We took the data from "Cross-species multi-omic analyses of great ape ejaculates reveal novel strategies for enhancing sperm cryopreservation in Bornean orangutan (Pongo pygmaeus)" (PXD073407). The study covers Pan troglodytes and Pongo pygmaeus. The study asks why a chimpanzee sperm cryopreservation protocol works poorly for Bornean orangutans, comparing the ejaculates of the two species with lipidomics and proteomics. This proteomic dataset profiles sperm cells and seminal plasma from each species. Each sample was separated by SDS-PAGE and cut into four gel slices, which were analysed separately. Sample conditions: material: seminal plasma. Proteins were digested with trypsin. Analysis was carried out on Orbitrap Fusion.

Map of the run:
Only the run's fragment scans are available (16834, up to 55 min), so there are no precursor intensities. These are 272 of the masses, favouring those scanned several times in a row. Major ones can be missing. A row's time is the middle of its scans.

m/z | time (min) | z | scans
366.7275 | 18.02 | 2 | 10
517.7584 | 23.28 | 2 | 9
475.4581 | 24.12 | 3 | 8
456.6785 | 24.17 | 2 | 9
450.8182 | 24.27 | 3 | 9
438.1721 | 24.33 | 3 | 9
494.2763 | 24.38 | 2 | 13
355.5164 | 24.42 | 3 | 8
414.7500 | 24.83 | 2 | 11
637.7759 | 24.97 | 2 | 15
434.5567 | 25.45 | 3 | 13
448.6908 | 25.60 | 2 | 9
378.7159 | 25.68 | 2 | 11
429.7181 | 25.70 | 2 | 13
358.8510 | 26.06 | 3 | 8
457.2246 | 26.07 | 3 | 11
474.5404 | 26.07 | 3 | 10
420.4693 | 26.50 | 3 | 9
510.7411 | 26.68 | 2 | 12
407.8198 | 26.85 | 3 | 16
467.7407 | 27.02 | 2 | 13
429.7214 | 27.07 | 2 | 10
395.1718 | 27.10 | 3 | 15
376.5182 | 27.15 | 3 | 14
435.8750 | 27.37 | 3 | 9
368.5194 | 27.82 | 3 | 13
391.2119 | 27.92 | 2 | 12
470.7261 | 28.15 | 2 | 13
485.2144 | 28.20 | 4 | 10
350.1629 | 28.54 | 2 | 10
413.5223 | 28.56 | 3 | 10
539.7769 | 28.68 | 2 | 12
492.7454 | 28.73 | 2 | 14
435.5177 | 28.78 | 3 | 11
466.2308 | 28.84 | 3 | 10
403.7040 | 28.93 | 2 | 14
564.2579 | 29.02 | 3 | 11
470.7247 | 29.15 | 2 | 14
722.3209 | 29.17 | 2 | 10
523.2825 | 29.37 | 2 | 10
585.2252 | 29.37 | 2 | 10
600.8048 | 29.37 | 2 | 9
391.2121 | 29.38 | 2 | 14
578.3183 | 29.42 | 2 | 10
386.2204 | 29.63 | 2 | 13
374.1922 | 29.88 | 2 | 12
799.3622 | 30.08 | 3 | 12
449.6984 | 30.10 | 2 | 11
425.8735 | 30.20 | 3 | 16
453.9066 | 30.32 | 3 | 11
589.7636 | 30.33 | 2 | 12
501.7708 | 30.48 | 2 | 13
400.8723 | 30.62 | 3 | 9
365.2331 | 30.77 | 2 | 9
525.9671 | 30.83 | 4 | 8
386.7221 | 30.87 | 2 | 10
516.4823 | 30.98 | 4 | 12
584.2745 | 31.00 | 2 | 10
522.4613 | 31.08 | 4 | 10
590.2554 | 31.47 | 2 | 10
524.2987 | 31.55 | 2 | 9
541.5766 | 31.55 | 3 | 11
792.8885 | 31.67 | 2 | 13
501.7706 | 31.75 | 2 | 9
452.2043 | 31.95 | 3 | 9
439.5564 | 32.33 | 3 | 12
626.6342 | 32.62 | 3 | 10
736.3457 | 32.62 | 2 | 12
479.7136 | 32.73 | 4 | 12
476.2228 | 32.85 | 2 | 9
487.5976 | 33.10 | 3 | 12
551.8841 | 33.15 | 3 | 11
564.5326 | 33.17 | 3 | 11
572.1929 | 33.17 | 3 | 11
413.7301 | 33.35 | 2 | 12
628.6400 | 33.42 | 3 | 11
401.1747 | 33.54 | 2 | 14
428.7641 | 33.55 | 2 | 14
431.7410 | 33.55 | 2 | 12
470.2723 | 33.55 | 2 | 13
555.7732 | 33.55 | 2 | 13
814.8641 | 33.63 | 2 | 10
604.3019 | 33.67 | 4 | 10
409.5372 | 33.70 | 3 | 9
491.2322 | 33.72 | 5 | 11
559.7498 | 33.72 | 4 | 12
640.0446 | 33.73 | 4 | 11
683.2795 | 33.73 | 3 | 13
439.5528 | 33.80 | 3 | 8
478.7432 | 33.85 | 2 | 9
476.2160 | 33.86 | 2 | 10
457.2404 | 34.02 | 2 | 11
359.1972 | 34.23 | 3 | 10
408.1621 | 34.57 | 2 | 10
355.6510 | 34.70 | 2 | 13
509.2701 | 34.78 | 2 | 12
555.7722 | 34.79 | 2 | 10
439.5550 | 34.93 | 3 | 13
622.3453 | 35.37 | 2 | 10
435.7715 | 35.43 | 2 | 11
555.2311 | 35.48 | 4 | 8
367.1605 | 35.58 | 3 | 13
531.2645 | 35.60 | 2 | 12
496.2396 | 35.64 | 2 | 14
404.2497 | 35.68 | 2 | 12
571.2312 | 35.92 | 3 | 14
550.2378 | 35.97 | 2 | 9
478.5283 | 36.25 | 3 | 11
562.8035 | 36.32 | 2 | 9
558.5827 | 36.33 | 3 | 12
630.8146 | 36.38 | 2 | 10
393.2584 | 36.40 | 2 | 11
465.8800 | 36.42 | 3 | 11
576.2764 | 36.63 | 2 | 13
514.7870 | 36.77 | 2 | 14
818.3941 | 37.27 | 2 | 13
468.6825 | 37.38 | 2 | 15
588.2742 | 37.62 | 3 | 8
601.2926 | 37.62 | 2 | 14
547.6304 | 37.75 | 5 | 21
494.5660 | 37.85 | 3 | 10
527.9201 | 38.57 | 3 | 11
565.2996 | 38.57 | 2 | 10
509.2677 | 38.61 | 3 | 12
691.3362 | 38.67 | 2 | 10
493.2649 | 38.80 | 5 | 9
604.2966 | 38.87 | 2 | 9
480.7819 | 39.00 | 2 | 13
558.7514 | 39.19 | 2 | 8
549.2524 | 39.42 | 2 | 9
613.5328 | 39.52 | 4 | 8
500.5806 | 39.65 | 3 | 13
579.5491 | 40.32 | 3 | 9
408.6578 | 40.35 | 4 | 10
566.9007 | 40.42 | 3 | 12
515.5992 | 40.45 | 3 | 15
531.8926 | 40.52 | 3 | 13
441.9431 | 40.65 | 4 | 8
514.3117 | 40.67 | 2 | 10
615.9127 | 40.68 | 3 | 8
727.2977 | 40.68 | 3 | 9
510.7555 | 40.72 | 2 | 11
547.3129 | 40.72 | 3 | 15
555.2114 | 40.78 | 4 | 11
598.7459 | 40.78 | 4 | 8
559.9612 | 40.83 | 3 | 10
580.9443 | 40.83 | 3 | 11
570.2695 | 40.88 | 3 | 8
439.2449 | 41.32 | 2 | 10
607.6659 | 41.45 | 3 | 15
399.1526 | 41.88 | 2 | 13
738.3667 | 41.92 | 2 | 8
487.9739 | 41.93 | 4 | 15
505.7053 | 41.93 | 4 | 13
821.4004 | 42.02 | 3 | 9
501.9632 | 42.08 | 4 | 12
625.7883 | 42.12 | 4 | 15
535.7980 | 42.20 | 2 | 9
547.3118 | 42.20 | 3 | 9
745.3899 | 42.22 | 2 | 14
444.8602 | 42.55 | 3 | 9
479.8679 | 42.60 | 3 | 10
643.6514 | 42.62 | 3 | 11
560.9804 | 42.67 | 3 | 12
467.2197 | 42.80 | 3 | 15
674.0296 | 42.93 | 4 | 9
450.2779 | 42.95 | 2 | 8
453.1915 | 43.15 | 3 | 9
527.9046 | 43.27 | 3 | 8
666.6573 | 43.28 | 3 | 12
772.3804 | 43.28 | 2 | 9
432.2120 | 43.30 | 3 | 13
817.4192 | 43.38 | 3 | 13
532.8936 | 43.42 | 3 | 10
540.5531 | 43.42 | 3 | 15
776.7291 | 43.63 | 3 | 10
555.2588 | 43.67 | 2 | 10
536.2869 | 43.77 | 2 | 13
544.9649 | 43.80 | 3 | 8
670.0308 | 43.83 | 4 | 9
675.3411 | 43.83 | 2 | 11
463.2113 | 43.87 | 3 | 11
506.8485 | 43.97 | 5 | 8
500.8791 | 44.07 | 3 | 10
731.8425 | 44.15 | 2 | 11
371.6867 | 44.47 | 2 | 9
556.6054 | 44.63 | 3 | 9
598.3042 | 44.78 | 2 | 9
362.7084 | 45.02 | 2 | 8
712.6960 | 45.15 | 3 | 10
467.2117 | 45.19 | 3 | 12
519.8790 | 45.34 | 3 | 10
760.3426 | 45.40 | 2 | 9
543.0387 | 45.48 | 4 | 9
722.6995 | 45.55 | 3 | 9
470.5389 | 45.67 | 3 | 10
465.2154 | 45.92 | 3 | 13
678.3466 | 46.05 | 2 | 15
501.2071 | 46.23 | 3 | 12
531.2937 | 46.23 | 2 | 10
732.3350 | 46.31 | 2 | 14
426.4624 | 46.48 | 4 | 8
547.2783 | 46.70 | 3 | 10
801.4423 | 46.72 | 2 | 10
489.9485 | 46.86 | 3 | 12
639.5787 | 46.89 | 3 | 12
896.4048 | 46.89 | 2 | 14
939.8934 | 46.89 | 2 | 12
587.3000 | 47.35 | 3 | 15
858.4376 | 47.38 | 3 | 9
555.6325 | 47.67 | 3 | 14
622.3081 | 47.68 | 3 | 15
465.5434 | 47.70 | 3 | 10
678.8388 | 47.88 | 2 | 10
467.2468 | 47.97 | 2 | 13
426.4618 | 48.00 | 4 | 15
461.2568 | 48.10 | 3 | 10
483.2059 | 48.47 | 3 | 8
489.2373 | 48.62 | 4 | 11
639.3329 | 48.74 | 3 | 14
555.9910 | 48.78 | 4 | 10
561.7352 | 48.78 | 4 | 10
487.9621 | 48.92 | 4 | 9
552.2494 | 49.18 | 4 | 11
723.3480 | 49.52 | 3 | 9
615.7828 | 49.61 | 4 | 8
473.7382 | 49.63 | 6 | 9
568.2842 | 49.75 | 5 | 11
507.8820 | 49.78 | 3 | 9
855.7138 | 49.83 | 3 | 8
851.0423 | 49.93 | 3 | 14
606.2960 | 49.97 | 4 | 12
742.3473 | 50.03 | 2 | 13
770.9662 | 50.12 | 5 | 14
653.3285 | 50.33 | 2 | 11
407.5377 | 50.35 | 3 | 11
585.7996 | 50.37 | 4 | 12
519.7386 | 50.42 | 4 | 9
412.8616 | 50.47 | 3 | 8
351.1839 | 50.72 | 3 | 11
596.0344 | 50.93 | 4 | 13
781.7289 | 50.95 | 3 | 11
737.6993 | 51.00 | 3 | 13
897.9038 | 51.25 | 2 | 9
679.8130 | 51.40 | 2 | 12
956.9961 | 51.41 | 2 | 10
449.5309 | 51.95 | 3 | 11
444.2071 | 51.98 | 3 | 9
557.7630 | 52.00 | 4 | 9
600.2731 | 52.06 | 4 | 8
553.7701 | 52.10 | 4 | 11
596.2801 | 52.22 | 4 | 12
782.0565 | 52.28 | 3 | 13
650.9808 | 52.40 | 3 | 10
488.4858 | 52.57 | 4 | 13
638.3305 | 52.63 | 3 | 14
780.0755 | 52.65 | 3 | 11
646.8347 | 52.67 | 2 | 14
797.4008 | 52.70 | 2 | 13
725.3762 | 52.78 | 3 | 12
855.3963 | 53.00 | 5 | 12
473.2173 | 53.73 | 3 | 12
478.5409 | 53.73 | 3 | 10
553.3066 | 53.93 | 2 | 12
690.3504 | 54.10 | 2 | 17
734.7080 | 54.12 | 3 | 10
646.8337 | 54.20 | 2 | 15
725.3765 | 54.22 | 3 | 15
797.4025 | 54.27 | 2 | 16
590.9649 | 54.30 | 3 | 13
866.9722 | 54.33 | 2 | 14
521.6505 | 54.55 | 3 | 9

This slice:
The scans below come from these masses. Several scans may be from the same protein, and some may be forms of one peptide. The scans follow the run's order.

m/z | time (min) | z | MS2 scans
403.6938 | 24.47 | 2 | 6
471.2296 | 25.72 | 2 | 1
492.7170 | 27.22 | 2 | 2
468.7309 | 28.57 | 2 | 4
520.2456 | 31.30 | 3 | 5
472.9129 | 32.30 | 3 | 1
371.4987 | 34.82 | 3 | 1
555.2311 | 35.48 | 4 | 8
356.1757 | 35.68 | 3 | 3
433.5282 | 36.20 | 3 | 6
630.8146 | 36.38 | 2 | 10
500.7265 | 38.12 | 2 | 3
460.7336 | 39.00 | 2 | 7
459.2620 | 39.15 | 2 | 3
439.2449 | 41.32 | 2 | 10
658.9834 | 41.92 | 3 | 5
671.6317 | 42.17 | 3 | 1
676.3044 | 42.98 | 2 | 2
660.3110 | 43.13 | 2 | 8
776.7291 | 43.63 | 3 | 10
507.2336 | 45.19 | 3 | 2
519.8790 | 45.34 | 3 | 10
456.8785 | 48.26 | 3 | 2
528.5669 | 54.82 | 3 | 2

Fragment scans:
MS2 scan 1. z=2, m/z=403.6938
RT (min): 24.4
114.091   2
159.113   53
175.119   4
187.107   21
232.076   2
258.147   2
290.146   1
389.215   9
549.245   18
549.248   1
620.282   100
Likeliest peptide: SVAC[+57.0215]VDR - 0.99
From: Cartilage acidic protein 1 (CRTAC1, H2Q2D9)
Interpreted peaks: 175.119 = y1; 290.146 = y2; 389.215 = y3; 549.245 = y4; 620.282 = y5; 187.107 = b2; 258.147 = b3; 159.113 = a2; 232.076 = internal-AC[+57.0215]

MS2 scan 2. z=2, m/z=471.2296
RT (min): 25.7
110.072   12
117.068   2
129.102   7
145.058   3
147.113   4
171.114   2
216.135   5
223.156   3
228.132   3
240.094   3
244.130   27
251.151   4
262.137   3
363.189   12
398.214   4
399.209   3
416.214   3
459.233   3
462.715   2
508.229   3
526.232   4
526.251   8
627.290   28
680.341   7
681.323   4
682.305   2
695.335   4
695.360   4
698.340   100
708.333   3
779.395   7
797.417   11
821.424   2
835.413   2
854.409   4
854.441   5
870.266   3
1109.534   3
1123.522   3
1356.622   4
Likeliest peptide: SGVATYTDK - 0.99
From: Cartilage acidic protein 1 (CRTAC1, H2Q2D9)
Interpreted peaks: 147.113 = y1; 262.137 = y2; 363.189 = y3; 526.251 = y4; 627.290 = y5; 698.340 = y6; 797.417 = y7; 399.209 = y7^2+; 854.409 = y8; 145.058 = b2; 244.130 = b3; 416.214 = b5; 129.102 = y1-H2O; 681.323 = y6-NH3; 779.395 = y7-H2O; 216.135 = a3; 462.715 = p-NH3^2+; 171.114 = internal-VA

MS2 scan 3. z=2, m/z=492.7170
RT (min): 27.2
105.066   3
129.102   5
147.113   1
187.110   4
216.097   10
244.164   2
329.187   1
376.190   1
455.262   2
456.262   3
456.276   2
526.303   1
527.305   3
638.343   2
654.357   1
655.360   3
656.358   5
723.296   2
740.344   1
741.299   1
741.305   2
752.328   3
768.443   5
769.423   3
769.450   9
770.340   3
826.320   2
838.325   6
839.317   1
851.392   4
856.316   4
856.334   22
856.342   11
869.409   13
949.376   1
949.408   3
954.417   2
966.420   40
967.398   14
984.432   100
Likeliest peptide: DVAAEAGVSK plus a calcium ion in place of two protons (+37.947 Da), site not determined - 0.25 / none of these - 0.75
From: Cartilage acidic protein 1 (CRTAC1, H2Q2D9), if the peptide is right
Interpreted peaks: 147.113 = y1; 770.340 = y8; 869.409 = y9; 838.325 = b9; 129.102 = y1-H2O; 752.328 = y8-H2O; 851.392 = y9-H2O; 187.110 = a2; 984.432 = p

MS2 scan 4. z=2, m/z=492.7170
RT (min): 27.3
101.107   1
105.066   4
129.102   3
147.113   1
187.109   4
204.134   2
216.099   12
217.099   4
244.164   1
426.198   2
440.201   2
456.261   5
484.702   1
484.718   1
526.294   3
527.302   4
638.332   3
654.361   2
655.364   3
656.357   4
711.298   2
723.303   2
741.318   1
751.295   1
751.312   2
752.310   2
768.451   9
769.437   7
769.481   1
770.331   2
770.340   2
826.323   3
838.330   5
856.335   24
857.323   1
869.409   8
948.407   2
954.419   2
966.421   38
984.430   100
Likeliest peptide: DVAAEAGVSK with a potassium ion in place of a proton (+37.956 Da); the site is not settled - 0.30 / none of these - 0.70
From: Cartilage acidic protein 1 (CRTAC1, H2Q2D9), if the peptide is right
Interpreted peaks: 147.113 = y1; 770.340 = y8; 869.409 = y9; 751.295 = b8; 838.330 = b9; 129.102 = y1-H2O; 426.198 = y9-H2O^2+; 187.109 = a2; 723.303 = a8; 984.430 = p; 101.107 = Imm-K

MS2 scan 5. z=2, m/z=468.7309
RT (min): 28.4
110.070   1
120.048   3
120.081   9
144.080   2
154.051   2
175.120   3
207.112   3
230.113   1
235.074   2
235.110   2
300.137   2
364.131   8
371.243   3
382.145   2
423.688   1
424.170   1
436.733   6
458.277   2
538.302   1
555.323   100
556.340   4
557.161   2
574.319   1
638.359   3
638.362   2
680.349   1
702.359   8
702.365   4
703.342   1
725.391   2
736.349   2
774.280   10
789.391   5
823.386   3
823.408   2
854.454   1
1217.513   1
Likeliest peptide: FSM[+15.9949]PSPVR - 0.99
From: Cartilage acidic protein 1 (CRTAC1, H2Q2D9)
Interpreted peaks: 175.120 = y1; 371.243 = y3; 458.277 = y4; 555.323 = y5; 702.359 = y6; 789.391 = y7; 235.110 = b2; 382.145 = b3; 538.302 = y5-NH3; 638.362 = y6-CH4SO; 364.131 = b3-H2O; 207.112 = a2; 120.081 = Imm-F

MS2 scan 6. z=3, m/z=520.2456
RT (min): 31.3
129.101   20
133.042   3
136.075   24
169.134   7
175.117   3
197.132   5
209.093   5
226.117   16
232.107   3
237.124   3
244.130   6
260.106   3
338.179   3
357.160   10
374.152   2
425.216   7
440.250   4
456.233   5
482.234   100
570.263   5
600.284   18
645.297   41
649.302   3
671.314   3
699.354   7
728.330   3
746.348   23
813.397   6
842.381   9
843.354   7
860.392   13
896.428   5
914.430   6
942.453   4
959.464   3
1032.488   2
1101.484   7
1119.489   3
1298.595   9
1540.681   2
Likeliest peptide: DKPVC[+57.0215]VNTYGSYR - 0.98
From: Cartilage acidic protein 1 (CRTAC1, H2Q2D9)
Interpreted peaks: 175.117 = y1; 338.179 = y2; 425.216 = y3; 482.234 = y4; 645.297 = y5; 746.348 = y6; 860.392 = y7; 959.464 = y8; 1119.489 = y9; 244.130 = b2; 440.250 = b4; 600.284 = b5; 699.354 = b6; 813.397 = b7; 914.430 = b8; 728.330 = y6-H2O; 842.381 = y7-H2O; 843.354 = y7-NH3; 1101.484 = y9-H2O; 1298.595 = y11-NH3; 649.302 = y11-H2O^2+; 226.117 = b2-H2O; 896.428 = b8-H2O; 260.106 = internal-VC[+57.0215]; 357.160 = internal-PVC[+57.0215]; 374.152 = internal-C[+57.0215]VN; 133.042 = Imm-C(cam); 136.075 = Imm-Y

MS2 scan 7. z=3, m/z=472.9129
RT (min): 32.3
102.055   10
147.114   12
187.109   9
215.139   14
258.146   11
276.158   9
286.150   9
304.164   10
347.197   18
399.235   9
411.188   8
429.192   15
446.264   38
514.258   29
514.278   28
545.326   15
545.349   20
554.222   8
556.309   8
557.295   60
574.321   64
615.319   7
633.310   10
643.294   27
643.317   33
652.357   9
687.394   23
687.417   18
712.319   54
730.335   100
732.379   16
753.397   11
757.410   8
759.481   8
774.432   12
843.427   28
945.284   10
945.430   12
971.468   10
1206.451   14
Likeliest peptide: RELDESLQVAEK - 0.99
From: Clusterin (CLU, A0A6D2WXD2)
Interpreted peaks: 147.114 = y1; 276.158 = y2; 347.197 = y3; 446.264 = y4; 574.321 = y5; 687.394 = y6; 774.432 = y7; 286.150 = b2; 399.235 = b3; 514.258 = b4; 643.294 = b5; 730.335 = b6; 843.427 = b7; 971.468 = b8; 258.146 = y2-H2O; 556.309 = y5-H2O; 557.295 = y5-NH3; 757.410 = y7-NH3; 712.319 = b6-H2O; 102.055 = Imm-E

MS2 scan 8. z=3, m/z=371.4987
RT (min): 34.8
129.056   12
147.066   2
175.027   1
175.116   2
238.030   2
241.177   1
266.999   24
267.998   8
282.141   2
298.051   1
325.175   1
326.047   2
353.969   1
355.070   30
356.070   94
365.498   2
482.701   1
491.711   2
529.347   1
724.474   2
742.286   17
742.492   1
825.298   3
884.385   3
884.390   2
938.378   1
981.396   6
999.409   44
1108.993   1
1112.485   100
Likeliest peptide: unidentified

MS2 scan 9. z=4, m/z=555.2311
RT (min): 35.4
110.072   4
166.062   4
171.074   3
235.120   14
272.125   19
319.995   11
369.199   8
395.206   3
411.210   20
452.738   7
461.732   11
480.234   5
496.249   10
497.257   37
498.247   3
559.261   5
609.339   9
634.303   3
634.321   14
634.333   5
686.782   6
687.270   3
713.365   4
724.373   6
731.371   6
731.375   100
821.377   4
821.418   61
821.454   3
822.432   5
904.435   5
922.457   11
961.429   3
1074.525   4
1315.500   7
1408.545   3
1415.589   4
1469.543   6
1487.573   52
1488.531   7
Likeliest peptide: GDGTFVDAAASAGVDDPHQHGR with a calcium ion in place of two protons (+37.947 Da); the site is not settled - 0.40 / none of these - 0.60
From: Cartilage acidic protein 1 (CRTAC1, H2Q2D9), if the peptide is right
Interpreted peaks: 369.199 = y3; 497.257 = y4; 634.321 = y5; 731.371 = y6; 961.429 = y8; 559.261 = y10^2+; 1487.573 = b16; 480.234 = y4-NH3; 1469.543 = b16-H2O; 272.125 = internal-GVD; 110.072 = Imm-H

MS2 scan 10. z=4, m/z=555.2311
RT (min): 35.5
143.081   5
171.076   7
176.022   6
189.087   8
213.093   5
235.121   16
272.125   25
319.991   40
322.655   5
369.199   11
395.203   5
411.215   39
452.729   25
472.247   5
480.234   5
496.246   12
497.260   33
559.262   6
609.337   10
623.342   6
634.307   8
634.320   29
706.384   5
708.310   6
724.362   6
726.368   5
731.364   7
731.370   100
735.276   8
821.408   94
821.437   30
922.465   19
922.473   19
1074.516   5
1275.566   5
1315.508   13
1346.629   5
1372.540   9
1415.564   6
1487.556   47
Likeliest peptide: GDGTFVDAAASAGVDDPHQHGR plus a calcium ion in place of two protons (+37.947 Da), site not determined - 0.40 / none of these - 0.60
From: Cartilage acidic protein 1 (CRTAC1, H2Q2D9), if the peptide is right
Interpreted peaks: 369.199 = y3; 497.260 = y4; 634.320 = y5; 731.370 = y6; 559.262 = y10^2+; 1275.566 = y12; 1346.629 = y13; 1372.540 = b15; 1487.556 = b16; 480.234 = y4-NH3; 272.125 = internal-GVD

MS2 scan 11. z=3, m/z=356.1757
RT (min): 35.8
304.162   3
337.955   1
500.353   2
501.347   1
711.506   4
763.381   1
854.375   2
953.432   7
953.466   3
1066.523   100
Likeliest peptide: LVNIAVDER with a calcium ion in place of two protons (+37.947 Da) (unlocalised) - 0.40 / none of these - 0.60
From: Cartilage acidic protein 1 (CRTAC1, H2Q2D9), if the peptide is right
Interpreted peaks: 304.162 = y2; 854.375 = y7; 953.432 = y8; 763.381 = b7; 1066.523 = p

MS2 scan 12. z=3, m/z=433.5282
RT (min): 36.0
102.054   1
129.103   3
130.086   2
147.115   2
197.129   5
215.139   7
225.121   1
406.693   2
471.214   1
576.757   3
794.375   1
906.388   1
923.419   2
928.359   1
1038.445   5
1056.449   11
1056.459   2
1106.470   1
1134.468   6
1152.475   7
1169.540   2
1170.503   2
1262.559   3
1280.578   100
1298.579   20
Likeliest peptide: ELDESLQVAEK plus a calcium ion in place of two protons (+37.947 Da), site not determined - 0.40 / none of these - 0.60
From: Clusterin (CLU, A0A6D2WXD2), if the peptide is right
Interpreted peaks: 147.115 = y1; 471.214 = y8^2+; 1056.449 = y9; 1169.540 = y10; 1152.475 = b10; 129.103 = y1-H2O; 130.086 = y1-NH3; 923.419 = y8-H2O; 1038.445 = y9-H2O; 576.757 = y10-NH3^2+; 225.121 = b2-H2O; 1134.468 = b10-H2O; 102.054 = a1; 215.139 = a2; 1298.579 = p

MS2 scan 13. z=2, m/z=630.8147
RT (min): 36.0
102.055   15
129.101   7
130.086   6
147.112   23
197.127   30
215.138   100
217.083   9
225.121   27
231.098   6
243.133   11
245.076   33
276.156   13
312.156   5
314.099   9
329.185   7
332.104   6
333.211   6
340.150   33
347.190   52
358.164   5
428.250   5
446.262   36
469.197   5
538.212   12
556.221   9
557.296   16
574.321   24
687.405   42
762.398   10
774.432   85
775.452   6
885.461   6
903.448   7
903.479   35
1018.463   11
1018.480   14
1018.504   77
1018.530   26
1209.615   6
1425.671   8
Compared with scan 7, this peptide measures about 156.10 Da lighter. Shared peaks include scan 7's y1, y2, y3, y4, y5, y6 and y7. Moved by the same mass: that scan's b3 to 243.133 (b2 here), b4 to 358.164 (b3 here).
Likeliest peptide: ELDESLQVAEK - 0.99
From: Clusterin (CLU, A0A6D2WXD2)
Interpreted peaks: 147.112 = y1; 276.156 = y2; 347.190 = y3; 446.262 = y4; 574.321 = y5; 687.405 = y6; 774.432 = y7; 903.479 = y8; 1018.504 = y9; 243.133 = b2; 358.164 = b3; 129.101 = y1-H2O; 130.086 = y1-NH3; 329.185 = y3-H2O; 428.250 = y4-H2O; 557.296 = y5-NH3; 885.461 = y8-H2O; 225.121 = b2-H2O; 340.150 = b3-H2O; 469.197 = b4-H2O; 556.221 = b5-H2O; 102.055 = a1; 215.138 = a2; 217.083 = internal-ES; 245.076 = internal-DE

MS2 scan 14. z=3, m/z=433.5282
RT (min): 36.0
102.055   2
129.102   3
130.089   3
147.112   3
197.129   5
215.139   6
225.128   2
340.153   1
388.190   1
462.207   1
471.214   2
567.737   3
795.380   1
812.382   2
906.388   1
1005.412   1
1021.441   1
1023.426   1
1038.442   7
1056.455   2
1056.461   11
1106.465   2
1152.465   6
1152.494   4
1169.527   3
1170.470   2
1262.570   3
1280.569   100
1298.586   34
Likeliest peptide: ELDESLQVAEK, carrying a calcium ion in place of two protons (+37.947 Da) at an undetermined site - 0.90
From: Clusterin (CLU, A0A6D2WXD2)
Interpreted peaks: 147.112 = y1; 471.214 = y8^2+; 1056.455 = y9; 1169.527 = y10; 1023.426 = b9; 1152.465 = b10; 129.102 = y1-H2O; 462.207 = y8-H2O^2+; 1038.442 = y9-H2O; 1152.494 = y10-NH3; 1005.412 = b9-H2O; 102.055 = a1; 215.139 = a2

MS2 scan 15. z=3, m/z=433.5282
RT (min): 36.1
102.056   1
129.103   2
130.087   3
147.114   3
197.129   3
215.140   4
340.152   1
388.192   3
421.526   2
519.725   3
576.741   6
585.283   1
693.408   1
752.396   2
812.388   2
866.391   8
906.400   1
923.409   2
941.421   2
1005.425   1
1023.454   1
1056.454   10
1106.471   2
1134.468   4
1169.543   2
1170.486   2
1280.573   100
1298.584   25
Against scan 13, the neutral mass is about 37.95 Da heavier. The peaks in common include that scan's y1. Shifted by that mass: scan 13's y7 to 812.388, y8 to 941.421, y9 to 1056.454.
Likeliest peptide: ELDESLQVAEK plus a potassium ion in place of a proton (+37.956 Da), site not determined - 0.90
From: Clusterin (CLU, A0A6D2WXD2)
Interpreted peaks: 147.114 = y1; 812.388 = y7; 941.421 = y8; 1056.454 = y9; 1169.543 = y10; 585.283 = y10^2+; 129.103 = y1-H2O; 130.087 = y1-NH3; 923.409 = y8-H2O; 519.725 = y9-H2O^2+; 340.152 = b3-H2O; 1134.468 = b10-H2O; 102.056 = a1; 215.140 = a2; 1298.584 = p

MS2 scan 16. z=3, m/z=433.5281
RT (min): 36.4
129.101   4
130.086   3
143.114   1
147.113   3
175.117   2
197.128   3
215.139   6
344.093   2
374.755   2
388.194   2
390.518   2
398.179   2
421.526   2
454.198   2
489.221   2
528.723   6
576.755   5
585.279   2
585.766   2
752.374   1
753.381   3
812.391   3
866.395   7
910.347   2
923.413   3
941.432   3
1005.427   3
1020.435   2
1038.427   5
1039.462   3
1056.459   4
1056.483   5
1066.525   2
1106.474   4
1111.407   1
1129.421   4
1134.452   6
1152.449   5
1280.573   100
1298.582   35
Against scan 13, the neutral mass is about 37.95 Da heavier. The peaks in common include that scan's y1. Moved by the same mass: that scan's y7 to 812.391, y8 to 941.432, y9 to 1056.459.
Likeliest peptide: ELDESLQVAEK and a calcium ion in place of two protons (+37.947 Da), position not fixed by the fragments - 0.90
From: Clusterin (CLU, A0A6D2WXD2)
Interpreted peaks: 147.113 = y1; 812.391 = y7; 941.432 = y8; 1056.459 = y9; 528.723 = y9^2+; 585.279 = y10^2+; 390.518 = y10^3+; 130.086 = y1-NH3; 398.179 = y7-NH3^2+; 923.413 = y8-H2O; 1038.427 = y9-H2O; 576.755 = y10-NH3^2+; 1134.452 = b10-H2O; 215.139 = a2; 1298.582 = p

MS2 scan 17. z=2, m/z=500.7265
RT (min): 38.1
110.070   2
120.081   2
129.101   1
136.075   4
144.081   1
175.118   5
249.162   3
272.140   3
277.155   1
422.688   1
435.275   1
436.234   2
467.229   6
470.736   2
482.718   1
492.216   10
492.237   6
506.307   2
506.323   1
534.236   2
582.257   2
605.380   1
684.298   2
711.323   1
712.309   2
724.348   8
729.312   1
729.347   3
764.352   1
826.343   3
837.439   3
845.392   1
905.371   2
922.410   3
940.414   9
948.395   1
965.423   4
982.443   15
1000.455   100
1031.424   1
Likeliest peptide: unknown

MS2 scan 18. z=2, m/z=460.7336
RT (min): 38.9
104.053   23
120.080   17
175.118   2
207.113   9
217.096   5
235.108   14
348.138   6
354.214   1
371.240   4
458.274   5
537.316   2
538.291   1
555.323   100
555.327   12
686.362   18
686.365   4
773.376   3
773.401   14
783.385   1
Against scan 5, the neutral mass is about 15.99 Da lighter. The peaks in common include that scan's b2, y1, y3, y4 and y5. Moved by the same mass: that scan's y6 to 686.365, y7 to 773.401.
Likeliest peptide: FSMPSPVR - 0.99
From: Cartilage acidic protein 1 (CRTAC1, H2Q2D9)
Interpreted peaks: 175.118 = y1; 371.240 = y3; 458.274 = y4; 555.327 = y5; 686.365 = y6; 773.401 = y7; 235.108 = b2; 354.214 = y3-NH3; 537.316 = y5-H2O; 538.291 = y5-NH3; 217.096 = b2-H2O; 348.138 = b3-H2O; 207.113 = a2; 104.053 = Imm-M; 120.080 = Imm-F

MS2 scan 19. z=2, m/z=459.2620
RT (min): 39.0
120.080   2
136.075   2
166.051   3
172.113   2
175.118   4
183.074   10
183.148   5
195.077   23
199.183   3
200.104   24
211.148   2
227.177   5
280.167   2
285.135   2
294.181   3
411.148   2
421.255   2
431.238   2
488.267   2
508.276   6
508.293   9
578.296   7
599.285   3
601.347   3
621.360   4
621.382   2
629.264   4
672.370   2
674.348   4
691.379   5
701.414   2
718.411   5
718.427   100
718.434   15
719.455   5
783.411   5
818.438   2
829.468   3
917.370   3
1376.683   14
Likeliest peptide: AQPLSVFR - 0.99
From: Cartilage acidic protein 1 (CRTAC1, H2Q2D9)
Interpreted peaks: 175.118 = y1; 421.255 = y3; 508.293 = y4; 621.382 = y5; 718.427 = y6; 200.104 = b2; 829.468 = y7-NH3; 183.074 = b2-NH3; 120.080 = Imm-F

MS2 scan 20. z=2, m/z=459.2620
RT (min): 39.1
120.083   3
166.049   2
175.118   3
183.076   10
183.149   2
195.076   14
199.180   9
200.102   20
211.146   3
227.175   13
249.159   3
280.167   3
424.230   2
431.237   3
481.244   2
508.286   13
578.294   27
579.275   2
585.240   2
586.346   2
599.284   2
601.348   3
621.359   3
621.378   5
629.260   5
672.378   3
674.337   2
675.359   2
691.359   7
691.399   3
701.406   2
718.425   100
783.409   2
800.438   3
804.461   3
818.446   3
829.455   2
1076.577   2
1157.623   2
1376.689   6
The same precursor as scan 19 and at about the same time. The peaks in common include scan 19's b2, y1, y4 and y6.
Likeliest peptide: AQPLSVFR - 0.98
From: Cartilage acidic protein 1 (CRTAC1, H2Q2D9)
Interpreted peaks: 175.118 = y1; 508.286 = y4; 718.425 = y6; 200.102 = b2; 829.455 = y7-NH3; 183.076 = b2-NH3; 120.083 = Imm-F

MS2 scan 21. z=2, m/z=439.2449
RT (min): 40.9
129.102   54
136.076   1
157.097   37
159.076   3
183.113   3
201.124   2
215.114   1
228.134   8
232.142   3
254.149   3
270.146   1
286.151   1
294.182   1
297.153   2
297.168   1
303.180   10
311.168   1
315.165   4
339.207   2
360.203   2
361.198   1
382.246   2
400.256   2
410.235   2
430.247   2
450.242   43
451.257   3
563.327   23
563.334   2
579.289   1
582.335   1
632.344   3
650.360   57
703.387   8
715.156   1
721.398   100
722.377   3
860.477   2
Likeliest peptide: GVASLFAGR - 0.99
From: Cartilage acidic protein 1 (CRTAC1, H2Q2D9)
Interpreted peaks: 232.142 = y2; 303.180 = y3; 450.242 = y4; 563.327 = y5; 650.360 = y6; 721.398 = y7; 361.198 = y7^2+; 157.097 = b2; 228.134 = b3; 315.165 = b4; 703.387 = b8; 215.114 = y2-NH3; 286.151 = y3-NH3; 632.344 = y6-H2O; 297.153 = b4-H2O; 410.235 = b5-H2O; 129.102 = a2; 430.247 = p-H2O^2+; 159.076 = internal-AS; 183.113 = internal-SL-H2O; 201.124 = internal-SL

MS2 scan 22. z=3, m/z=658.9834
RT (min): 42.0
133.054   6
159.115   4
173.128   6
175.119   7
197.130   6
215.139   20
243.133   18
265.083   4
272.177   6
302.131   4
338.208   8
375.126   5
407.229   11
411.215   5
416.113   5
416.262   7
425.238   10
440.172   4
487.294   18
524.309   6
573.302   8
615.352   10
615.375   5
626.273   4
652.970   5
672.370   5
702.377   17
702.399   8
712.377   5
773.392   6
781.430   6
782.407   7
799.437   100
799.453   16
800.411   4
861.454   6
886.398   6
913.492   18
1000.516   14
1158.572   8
Likeliest peptide: EILSVDC[+57.0215]SASNPSQAQLR - 0.99
From: Clusterin (CLU, A0A6D2WXD2)
Interpreted peaks: 175.119 = y1; 416.262 = y3; 487.294 = y4; 615.352 = y5; 702.399 = y6; 799.437 = y7; 913.492 = y8; 1000.516 = y9; 1158.572 = y11; 243.133 = b2; 781.430 = y7-H2O; 782.407 = y7-NH3; 338.208 = b3-H2O; 425.238 = b4-H2O; 524.309 = b5-H2O; 886.398 = b8-H2O; 215.139 = a2

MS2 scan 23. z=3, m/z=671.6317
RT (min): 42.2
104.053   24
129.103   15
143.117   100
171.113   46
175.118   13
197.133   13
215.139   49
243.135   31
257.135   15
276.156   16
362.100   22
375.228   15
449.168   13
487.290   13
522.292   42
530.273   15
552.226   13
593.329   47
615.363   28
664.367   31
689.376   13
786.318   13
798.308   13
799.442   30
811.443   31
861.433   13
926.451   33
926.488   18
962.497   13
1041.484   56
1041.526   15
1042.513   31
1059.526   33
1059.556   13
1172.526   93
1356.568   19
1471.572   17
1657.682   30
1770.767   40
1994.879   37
Likeliest peptide: EILSVDC[+57.0215]SASNPSQAQLR with a calcium ion in place of two protons (+37.947 Da) (unlocalised) - 0.40 / none of these - 0.60
From: Clusterin (CLU, A0A6D2WXD2), if the peptide is right
Interpreted peaks: 175.118 = y1; 487.290 = y4; 615.363 = y5; 799.442 = y7; 1471.572 = y13; 1657.682 = y15; 1770.767 = y16; 243.135 = b2; 215.139 = a2

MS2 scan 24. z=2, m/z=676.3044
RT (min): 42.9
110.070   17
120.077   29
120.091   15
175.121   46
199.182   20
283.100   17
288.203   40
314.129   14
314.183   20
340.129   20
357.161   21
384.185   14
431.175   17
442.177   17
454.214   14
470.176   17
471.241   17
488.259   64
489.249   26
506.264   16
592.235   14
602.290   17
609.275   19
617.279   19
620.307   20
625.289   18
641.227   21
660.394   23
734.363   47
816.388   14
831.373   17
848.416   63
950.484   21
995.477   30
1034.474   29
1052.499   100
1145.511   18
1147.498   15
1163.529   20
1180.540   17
Likeliest peptide: GNQGFNNNW[+31.9898]LR - 0.85 / none of these - 0.15
From: Cartilage acidic protein 1 (CRTAC1, H2Q2D9)
Interpreted peaks: 175.121 = y1; 288.203 = y2; 506.264 = y3; 620.307 = y4; 734.363 = y5; 848.416 = y6; 995.477 = y7; 1052.499 = y8; 1180.540 = y9; 357.161 = b4; 489.249 = y3-NH3; 831.373 = y6-NH3; 1163.529 = y9-NH3; 283.100 = b3-NH3; 340.129 = b4-NH3

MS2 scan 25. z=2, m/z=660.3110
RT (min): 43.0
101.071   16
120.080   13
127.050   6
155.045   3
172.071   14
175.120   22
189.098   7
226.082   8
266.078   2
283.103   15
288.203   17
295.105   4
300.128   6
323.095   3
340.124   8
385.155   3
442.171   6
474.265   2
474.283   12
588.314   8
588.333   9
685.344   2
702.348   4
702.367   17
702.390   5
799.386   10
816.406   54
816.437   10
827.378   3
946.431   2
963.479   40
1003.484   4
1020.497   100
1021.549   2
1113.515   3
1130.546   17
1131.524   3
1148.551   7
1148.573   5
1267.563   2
Compared with scan 24, the neutral mass is about 31.99 Da lighter. The peaks in common include that scan's y1 and y2. Shifted by that mass: scan 24's y3 to 474.283, y4 to 588.333, y5 to 702.367, y7 to 963.479, y8 to 1020.497.
Likeliest peptide: GNQGFNNNWLR - 0.99
From: Cartilage acidic protein 1 (CRTAC1, H2Q2D9)
Interpreted peaks: 175.120 = y1; 288.203 = y2; 474.283 = y3; 588.333 = y4; 702.367 = y5; 816.406 = y6; 963.479 = y7; 1020.497 = y8; 1148.551 = y9; 172.071 = b2; 300.128 = b3; 685.344 = y5-NH3; 799.386 = y6-NH3; 1003.484 = y8-NH3; 1131.524 = y9-NH3; 155.045 = b2-NH3; 283.103 = b3-NH3; 340.124 = b4-NH3; 101.071 = Imm-Q; 120.080 = Imm-F

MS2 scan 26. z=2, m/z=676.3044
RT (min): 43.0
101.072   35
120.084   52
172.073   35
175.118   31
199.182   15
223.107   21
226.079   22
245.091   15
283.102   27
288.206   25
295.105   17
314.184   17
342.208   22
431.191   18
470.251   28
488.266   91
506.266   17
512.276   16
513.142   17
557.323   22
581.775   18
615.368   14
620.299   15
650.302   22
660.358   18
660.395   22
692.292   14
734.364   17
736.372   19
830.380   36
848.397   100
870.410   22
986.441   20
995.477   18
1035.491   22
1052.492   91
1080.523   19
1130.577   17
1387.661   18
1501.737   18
Same precursor as scan 24 and at about the same time. Shared peaks include scan 24's y1, y2, y3, y5, y6, y7 and y8.
Likeliest peptide: GNQGFNNNW[+31.9898]LR - 0.90
From: Cartilage acidic protein 1 (CRTAC1, H2Q2D9)
Interpreted peaks: 175.118 = y1; 288.206 = y2; 506.266 = y3; 734.364 = y5; 848.397 = y6; 995.477 = y7; 1052.492 = y8; 172.073 = b2; 488.266 = y3-H2O; 283.102 = b3-NH3; 101.072 = Imm-Q; 120.084 = Imm-F

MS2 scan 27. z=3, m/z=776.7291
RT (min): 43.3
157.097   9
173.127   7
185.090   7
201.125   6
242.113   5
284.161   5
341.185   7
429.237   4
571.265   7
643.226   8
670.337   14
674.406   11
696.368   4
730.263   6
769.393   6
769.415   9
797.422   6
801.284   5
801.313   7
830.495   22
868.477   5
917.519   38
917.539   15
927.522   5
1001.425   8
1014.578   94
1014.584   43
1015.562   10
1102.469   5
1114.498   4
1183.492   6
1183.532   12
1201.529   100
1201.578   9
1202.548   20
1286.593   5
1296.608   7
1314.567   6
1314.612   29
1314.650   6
Likeliest peptide: VTTVASHTSDSDIPSGVTEVVVK - 0.90
From: Clusterin (CLU, A0A6D2WXD2)
Interpreted peaks: 173.127 = y3^2+; 674.406 = y6; 830.495 = y8; 917.539 = y9; 1014.584 = y10; 201.125 = b2; 696.368 = b7; 797.422 = b8; 1201.529 = b12; 1314.612 = b13; 284.161 = b3-H2O; 1183.532 = b12-H2O; 1296.608 = b13-H2O; 769.415 = a8; 157.097 = internal-GV; 185.090 = internal-PS; 242.113 = internal-PSG; 429.237 = internal-VTEV

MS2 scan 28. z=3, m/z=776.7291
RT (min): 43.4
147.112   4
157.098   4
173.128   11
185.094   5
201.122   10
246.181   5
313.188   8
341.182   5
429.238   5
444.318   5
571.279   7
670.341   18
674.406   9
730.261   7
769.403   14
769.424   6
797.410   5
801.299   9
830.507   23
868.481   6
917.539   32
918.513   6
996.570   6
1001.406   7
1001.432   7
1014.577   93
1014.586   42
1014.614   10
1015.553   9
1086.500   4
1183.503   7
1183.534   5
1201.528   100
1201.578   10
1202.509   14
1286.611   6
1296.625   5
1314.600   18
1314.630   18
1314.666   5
Same precursor as scan 27 and at about the same time. The peaks in common include scan 27's b8, b12, b13, y3^2+, y6, y8, y9 and y10.
Likeliest peptide: VTTVASHTSDSDIPSGVTEVVVK - 0.99
From: Clusterin (CLU, A0A6D2WXD2)
Interpreted peaks: 147.112 = y1; 246.181 = y2; 173.128 = y3^2+; 444.318 = y4; 674.406 = y6; 830.507 = y8; 917.539 = y9; 1014.586 = y10; 201.122 = b2; 797.410 = b8; 1086.500 = b11; 1201.528 = b12; 1314.630 = b13; 996.570 = y10-H2O; 1183.534 = b12-H2O; 1286.611 = a13; 157.098 = internal-GV; 341.182 = internal-PSGV

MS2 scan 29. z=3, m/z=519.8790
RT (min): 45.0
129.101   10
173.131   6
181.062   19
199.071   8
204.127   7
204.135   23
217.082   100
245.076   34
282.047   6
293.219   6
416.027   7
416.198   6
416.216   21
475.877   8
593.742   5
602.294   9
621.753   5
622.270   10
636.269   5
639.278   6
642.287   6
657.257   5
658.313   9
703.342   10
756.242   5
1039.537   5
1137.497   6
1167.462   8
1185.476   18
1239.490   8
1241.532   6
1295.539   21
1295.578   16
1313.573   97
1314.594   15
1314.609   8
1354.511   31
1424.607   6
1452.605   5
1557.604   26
Likeliest peptide: DEASSVEVTWPDGK plus a calcium ion in place of two protons (+37.947 Da), site not determined - 0.90
From: Cartilage acidic protein 1 (CRTAC1, H2Q2D9)
Interpreted peaks: 204.135 = y2; 416.216 = y4; 602.294 = y5; 703.342 = y6; 1313.573 = y12; 245.076 = b2; 756.242 = b7; 1239.490 = b11; 1354.511 = b12; 129.101 = y1-H2O; 1137.497 = y10-H2O; 1424.607 = y13-H2O; 217.082 = a2

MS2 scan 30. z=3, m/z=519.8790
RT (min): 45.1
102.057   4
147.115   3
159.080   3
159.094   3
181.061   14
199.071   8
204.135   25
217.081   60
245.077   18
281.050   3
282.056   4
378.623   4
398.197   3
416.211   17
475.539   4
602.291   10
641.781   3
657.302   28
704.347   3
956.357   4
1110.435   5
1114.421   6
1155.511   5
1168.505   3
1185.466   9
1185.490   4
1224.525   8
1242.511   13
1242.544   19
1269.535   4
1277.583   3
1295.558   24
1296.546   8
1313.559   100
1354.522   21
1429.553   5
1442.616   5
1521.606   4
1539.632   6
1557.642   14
Same precursor as scan 29 and at about the same time. Recurring here: scan 29's b2, b12, y2, y4, y5 and y12.
Likeliest peptide: DEASSVEVTWPDGK + a calcium ion in place of two protons (+37.947 Da) (site open) - 0.90
From: Cartilage acidic protein 1 (CRTAC1, H2Q2D9)
Interpreted peaks: 147.115 = y1; 204.135 = y2; 416.211 = y4; 602.291 = y5; 1155.511 = y10; 1242.544 = y11; 1313.559 = y12; 657.302 = y12^2+; 1442.616 = y13; 245.077 = b2; 956.357 = b9; 1354.522 = b12; 398.197 = y4-H2O; 1224.525 = y11-H2O; 1295.558 = y12-H2O; 1296.546 = y12-NH3; 217.081 = a2; 1557.642 = p; 102.057 = Imm-E; 159.094 = Imm-W

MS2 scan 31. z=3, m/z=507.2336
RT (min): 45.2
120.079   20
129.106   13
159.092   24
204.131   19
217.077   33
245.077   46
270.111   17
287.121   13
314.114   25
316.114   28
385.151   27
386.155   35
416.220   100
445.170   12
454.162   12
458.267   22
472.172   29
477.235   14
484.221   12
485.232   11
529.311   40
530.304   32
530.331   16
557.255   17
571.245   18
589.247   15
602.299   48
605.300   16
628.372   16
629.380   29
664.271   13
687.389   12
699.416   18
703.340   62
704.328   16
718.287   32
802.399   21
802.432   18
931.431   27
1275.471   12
Compared with scan 29, this peptide measures about 37.94 Da lighter. The peaks in common include scan 29's b2, y2, y4, y5 and y6.
Likeliest peptide: DEASSVEVTWPDGK - 0.99
From: Cartilage acidic protein 1 (CRTAC1, H2Q2D9)
Interpreted peaks: 204.131 = y2; 416.220 = y4; 602.299 = y5; 703.340 = y6; 802.399 = y7; 245.077 = b2; 316.114 = b3; 589.247 = b6; 718.287 = b7; 472.172 = b5-H2O; 159.092 = Imm-W

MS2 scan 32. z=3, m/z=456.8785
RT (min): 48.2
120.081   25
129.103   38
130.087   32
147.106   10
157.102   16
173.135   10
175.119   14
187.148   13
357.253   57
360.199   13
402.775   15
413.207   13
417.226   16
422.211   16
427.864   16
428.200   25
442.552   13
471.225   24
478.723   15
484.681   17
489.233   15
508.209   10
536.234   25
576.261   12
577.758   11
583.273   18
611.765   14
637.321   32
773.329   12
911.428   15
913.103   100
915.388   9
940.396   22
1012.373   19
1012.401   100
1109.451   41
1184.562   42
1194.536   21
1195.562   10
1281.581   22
Likeliest peptide: SPIDTFPTDPIK and a calcium ion in place of two protons (+37.947 Da), position not fixed by the fragments - 0.90
From: acid phosphatase (CK820_G0029993, A0A2J8QIQ7)
Interpreted peaks: 357.253 = y3; 428.200 = y7^2+; 478.723 = y8^2+; 536.234 = y9^2+; 1184.562 = y10; 1281.581 = y11; 413.207 = b4; 1012.401 = b9; 1109.451 = b10; 129.103 = y1-H2O; 130.087 = y1-NH3; 120.081 = Imm-F

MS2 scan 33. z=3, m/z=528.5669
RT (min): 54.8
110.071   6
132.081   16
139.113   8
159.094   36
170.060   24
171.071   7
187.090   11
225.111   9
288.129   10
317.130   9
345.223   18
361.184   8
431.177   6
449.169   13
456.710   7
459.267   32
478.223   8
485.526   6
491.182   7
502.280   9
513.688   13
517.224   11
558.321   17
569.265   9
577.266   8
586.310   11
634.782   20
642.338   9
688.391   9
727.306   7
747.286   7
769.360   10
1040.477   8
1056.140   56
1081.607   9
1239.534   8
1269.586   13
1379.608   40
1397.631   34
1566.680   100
Likeliest peptide: WEDILSDEVNVAR and a calcium ion in place of two protons (+37.947 Da), position not fixed by the fragments - 0.40 / none of these - 0.60
From: Cartilage acidic protein 1 (CRTAC1, H2Q2D9), if the peptide is right
Interpreted peaks: 345.223 = y3; 459.267 = y4; 1040.477 = y9; 634.782 = y11^2+; 1397.631 = y12; 1379.608 = y12-H2O; 288.129 = a2; 159.094 = Imm-W

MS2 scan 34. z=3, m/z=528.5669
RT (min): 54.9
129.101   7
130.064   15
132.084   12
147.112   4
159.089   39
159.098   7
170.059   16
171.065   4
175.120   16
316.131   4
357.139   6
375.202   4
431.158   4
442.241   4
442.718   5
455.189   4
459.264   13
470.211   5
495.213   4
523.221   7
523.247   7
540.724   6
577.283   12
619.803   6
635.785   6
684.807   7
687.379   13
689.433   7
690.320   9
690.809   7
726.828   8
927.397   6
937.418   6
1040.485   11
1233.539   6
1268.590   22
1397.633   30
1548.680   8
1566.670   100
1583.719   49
Likeliest peptide: WEDILSDEVNVAR with a calcium ion in place of two protons (+37.947 Da); the site is not settled - 0.90
From: Cartilage acidic protein 1 (CRTAC1, H2Q2D9)
Interpreted peaks: 175.120 = y1; 459.264 = y4; 687.379 = y6; 927.397 = y8; 1040.485 = y9; 577.283 = y10^2+; 1268.590 = y11; 1397.633 = y12; 316.131 = b2; 431.158 = b3; 442.241 = y4-NH3; 455.189 = y8-H2O^2+; 690.320 = y12-H2O^2+; 690.809 = y12-NH3^2+; 1583.719 = p; 159.089 = Imm-W

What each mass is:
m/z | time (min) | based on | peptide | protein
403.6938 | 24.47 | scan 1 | SVAC[+57.0215]VDR | CRTAC1
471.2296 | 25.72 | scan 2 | SGVATYTDK | CRTAC1
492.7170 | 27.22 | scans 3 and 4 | DVAAEAGVSK and a potassium ion in place of a proton (+37.956 Da), position not fixed by the fragments (only a guess) | CRTAC1, if the peptide is right
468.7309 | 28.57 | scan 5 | FSM[+15.9949]PSPVR | CRTAC1
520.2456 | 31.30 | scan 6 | DKPVC[+57.0215]VNTYGSYR | CRTAC1
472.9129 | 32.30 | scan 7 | RELDESLQVAEK | CLU
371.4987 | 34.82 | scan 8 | unknown | -
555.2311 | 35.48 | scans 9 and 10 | GDGTFVDAAASAGVDDPHQHGR with a calcium ion in place of two protons (+37.947 Da); the site is not settled (only a guess) | CRTAC1, if the peptide is right
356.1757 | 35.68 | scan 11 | LVNIAVDER, carrying a calcium ion in place of two protons (+37.947 Da) at an undetermined site (only a guess) | CRTAC1, if the peptide is right
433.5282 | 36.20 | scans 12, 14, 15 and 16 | ELDESLQVAEK with a potassium ion in place of a proton (+37.956 Da) (unlocalised) | CLU
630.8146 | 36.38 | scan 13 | ELDESLQVAEK | CLU
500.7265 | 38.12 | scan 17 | unknown | -
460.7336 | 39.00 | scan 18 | FSMPSPVR | CRTAC1
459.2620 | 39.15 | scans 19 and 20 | AQPLSVFR | CRTAC1
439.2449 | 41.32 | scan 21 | GVASLFAGR | CRTAC1
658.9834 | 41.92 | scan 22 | EILSVDC[+57.0215]SASNPSQAQLR | CLU
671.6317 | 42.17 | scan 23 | EILSVDC[+57.0215]SASNPSQAQLR with a calcium ion in place of two protons (+37.947 Da); the site is not settled (only a guess) | CLU, if the peptide is right
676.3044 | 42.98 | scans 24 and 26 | GNQGFNNNW[+31.9898]LR | CRTAC1
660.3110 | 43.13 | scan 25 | GNQGFNNNWLR | CRTAC1
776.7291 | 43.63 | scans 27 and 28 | VTTVASHTSDSDIPSGVTEVVVK | CLU
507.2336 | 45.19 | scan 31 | DEASSVEVTWPDGK | CRTAC1
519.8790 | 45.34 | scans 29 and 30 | DEASSVEVTWPDGK + a calcium ion in place of two protons (+37.947 Da) (site open) | CRTAC1
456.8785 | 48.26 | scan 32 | SPIDTFPTDPIK, carrying a calcium ion in place of two protons (+37.947 Da) at an undetermined site | acid phosphatase (A0A2J8QIQ7)
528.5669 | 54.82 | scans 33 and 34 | WEDILSDEVNVAR, carrying a calcium ion in place of two protons (+37.947 Da) at an undetermined site | CRTAC1

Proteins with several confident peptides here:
- Scans 1, 2, 5, 6, 18, 19, 20, 21, 24, 25, 26, 29, 30, 31 and 34: 9 peptides of Cartilage acidic protein 1 (CRTAC1, H2Q2D9). These scans cover residues 140-148, 157-185, 339-346, 429-447, 498-511 and 573-585 of its 661 residues. Scans 3, 4, 9, 10, 11 and 33 may belong here too.
- Scans 7, 13, 14, 15, 16, 22, 27 and 28: 4 peptides of Clusterin (CLU, A0A6D2WXD2). These scans cover residues 307-336 and 386-408 of its 449 residues. Scans 12 and 23 may belong here too.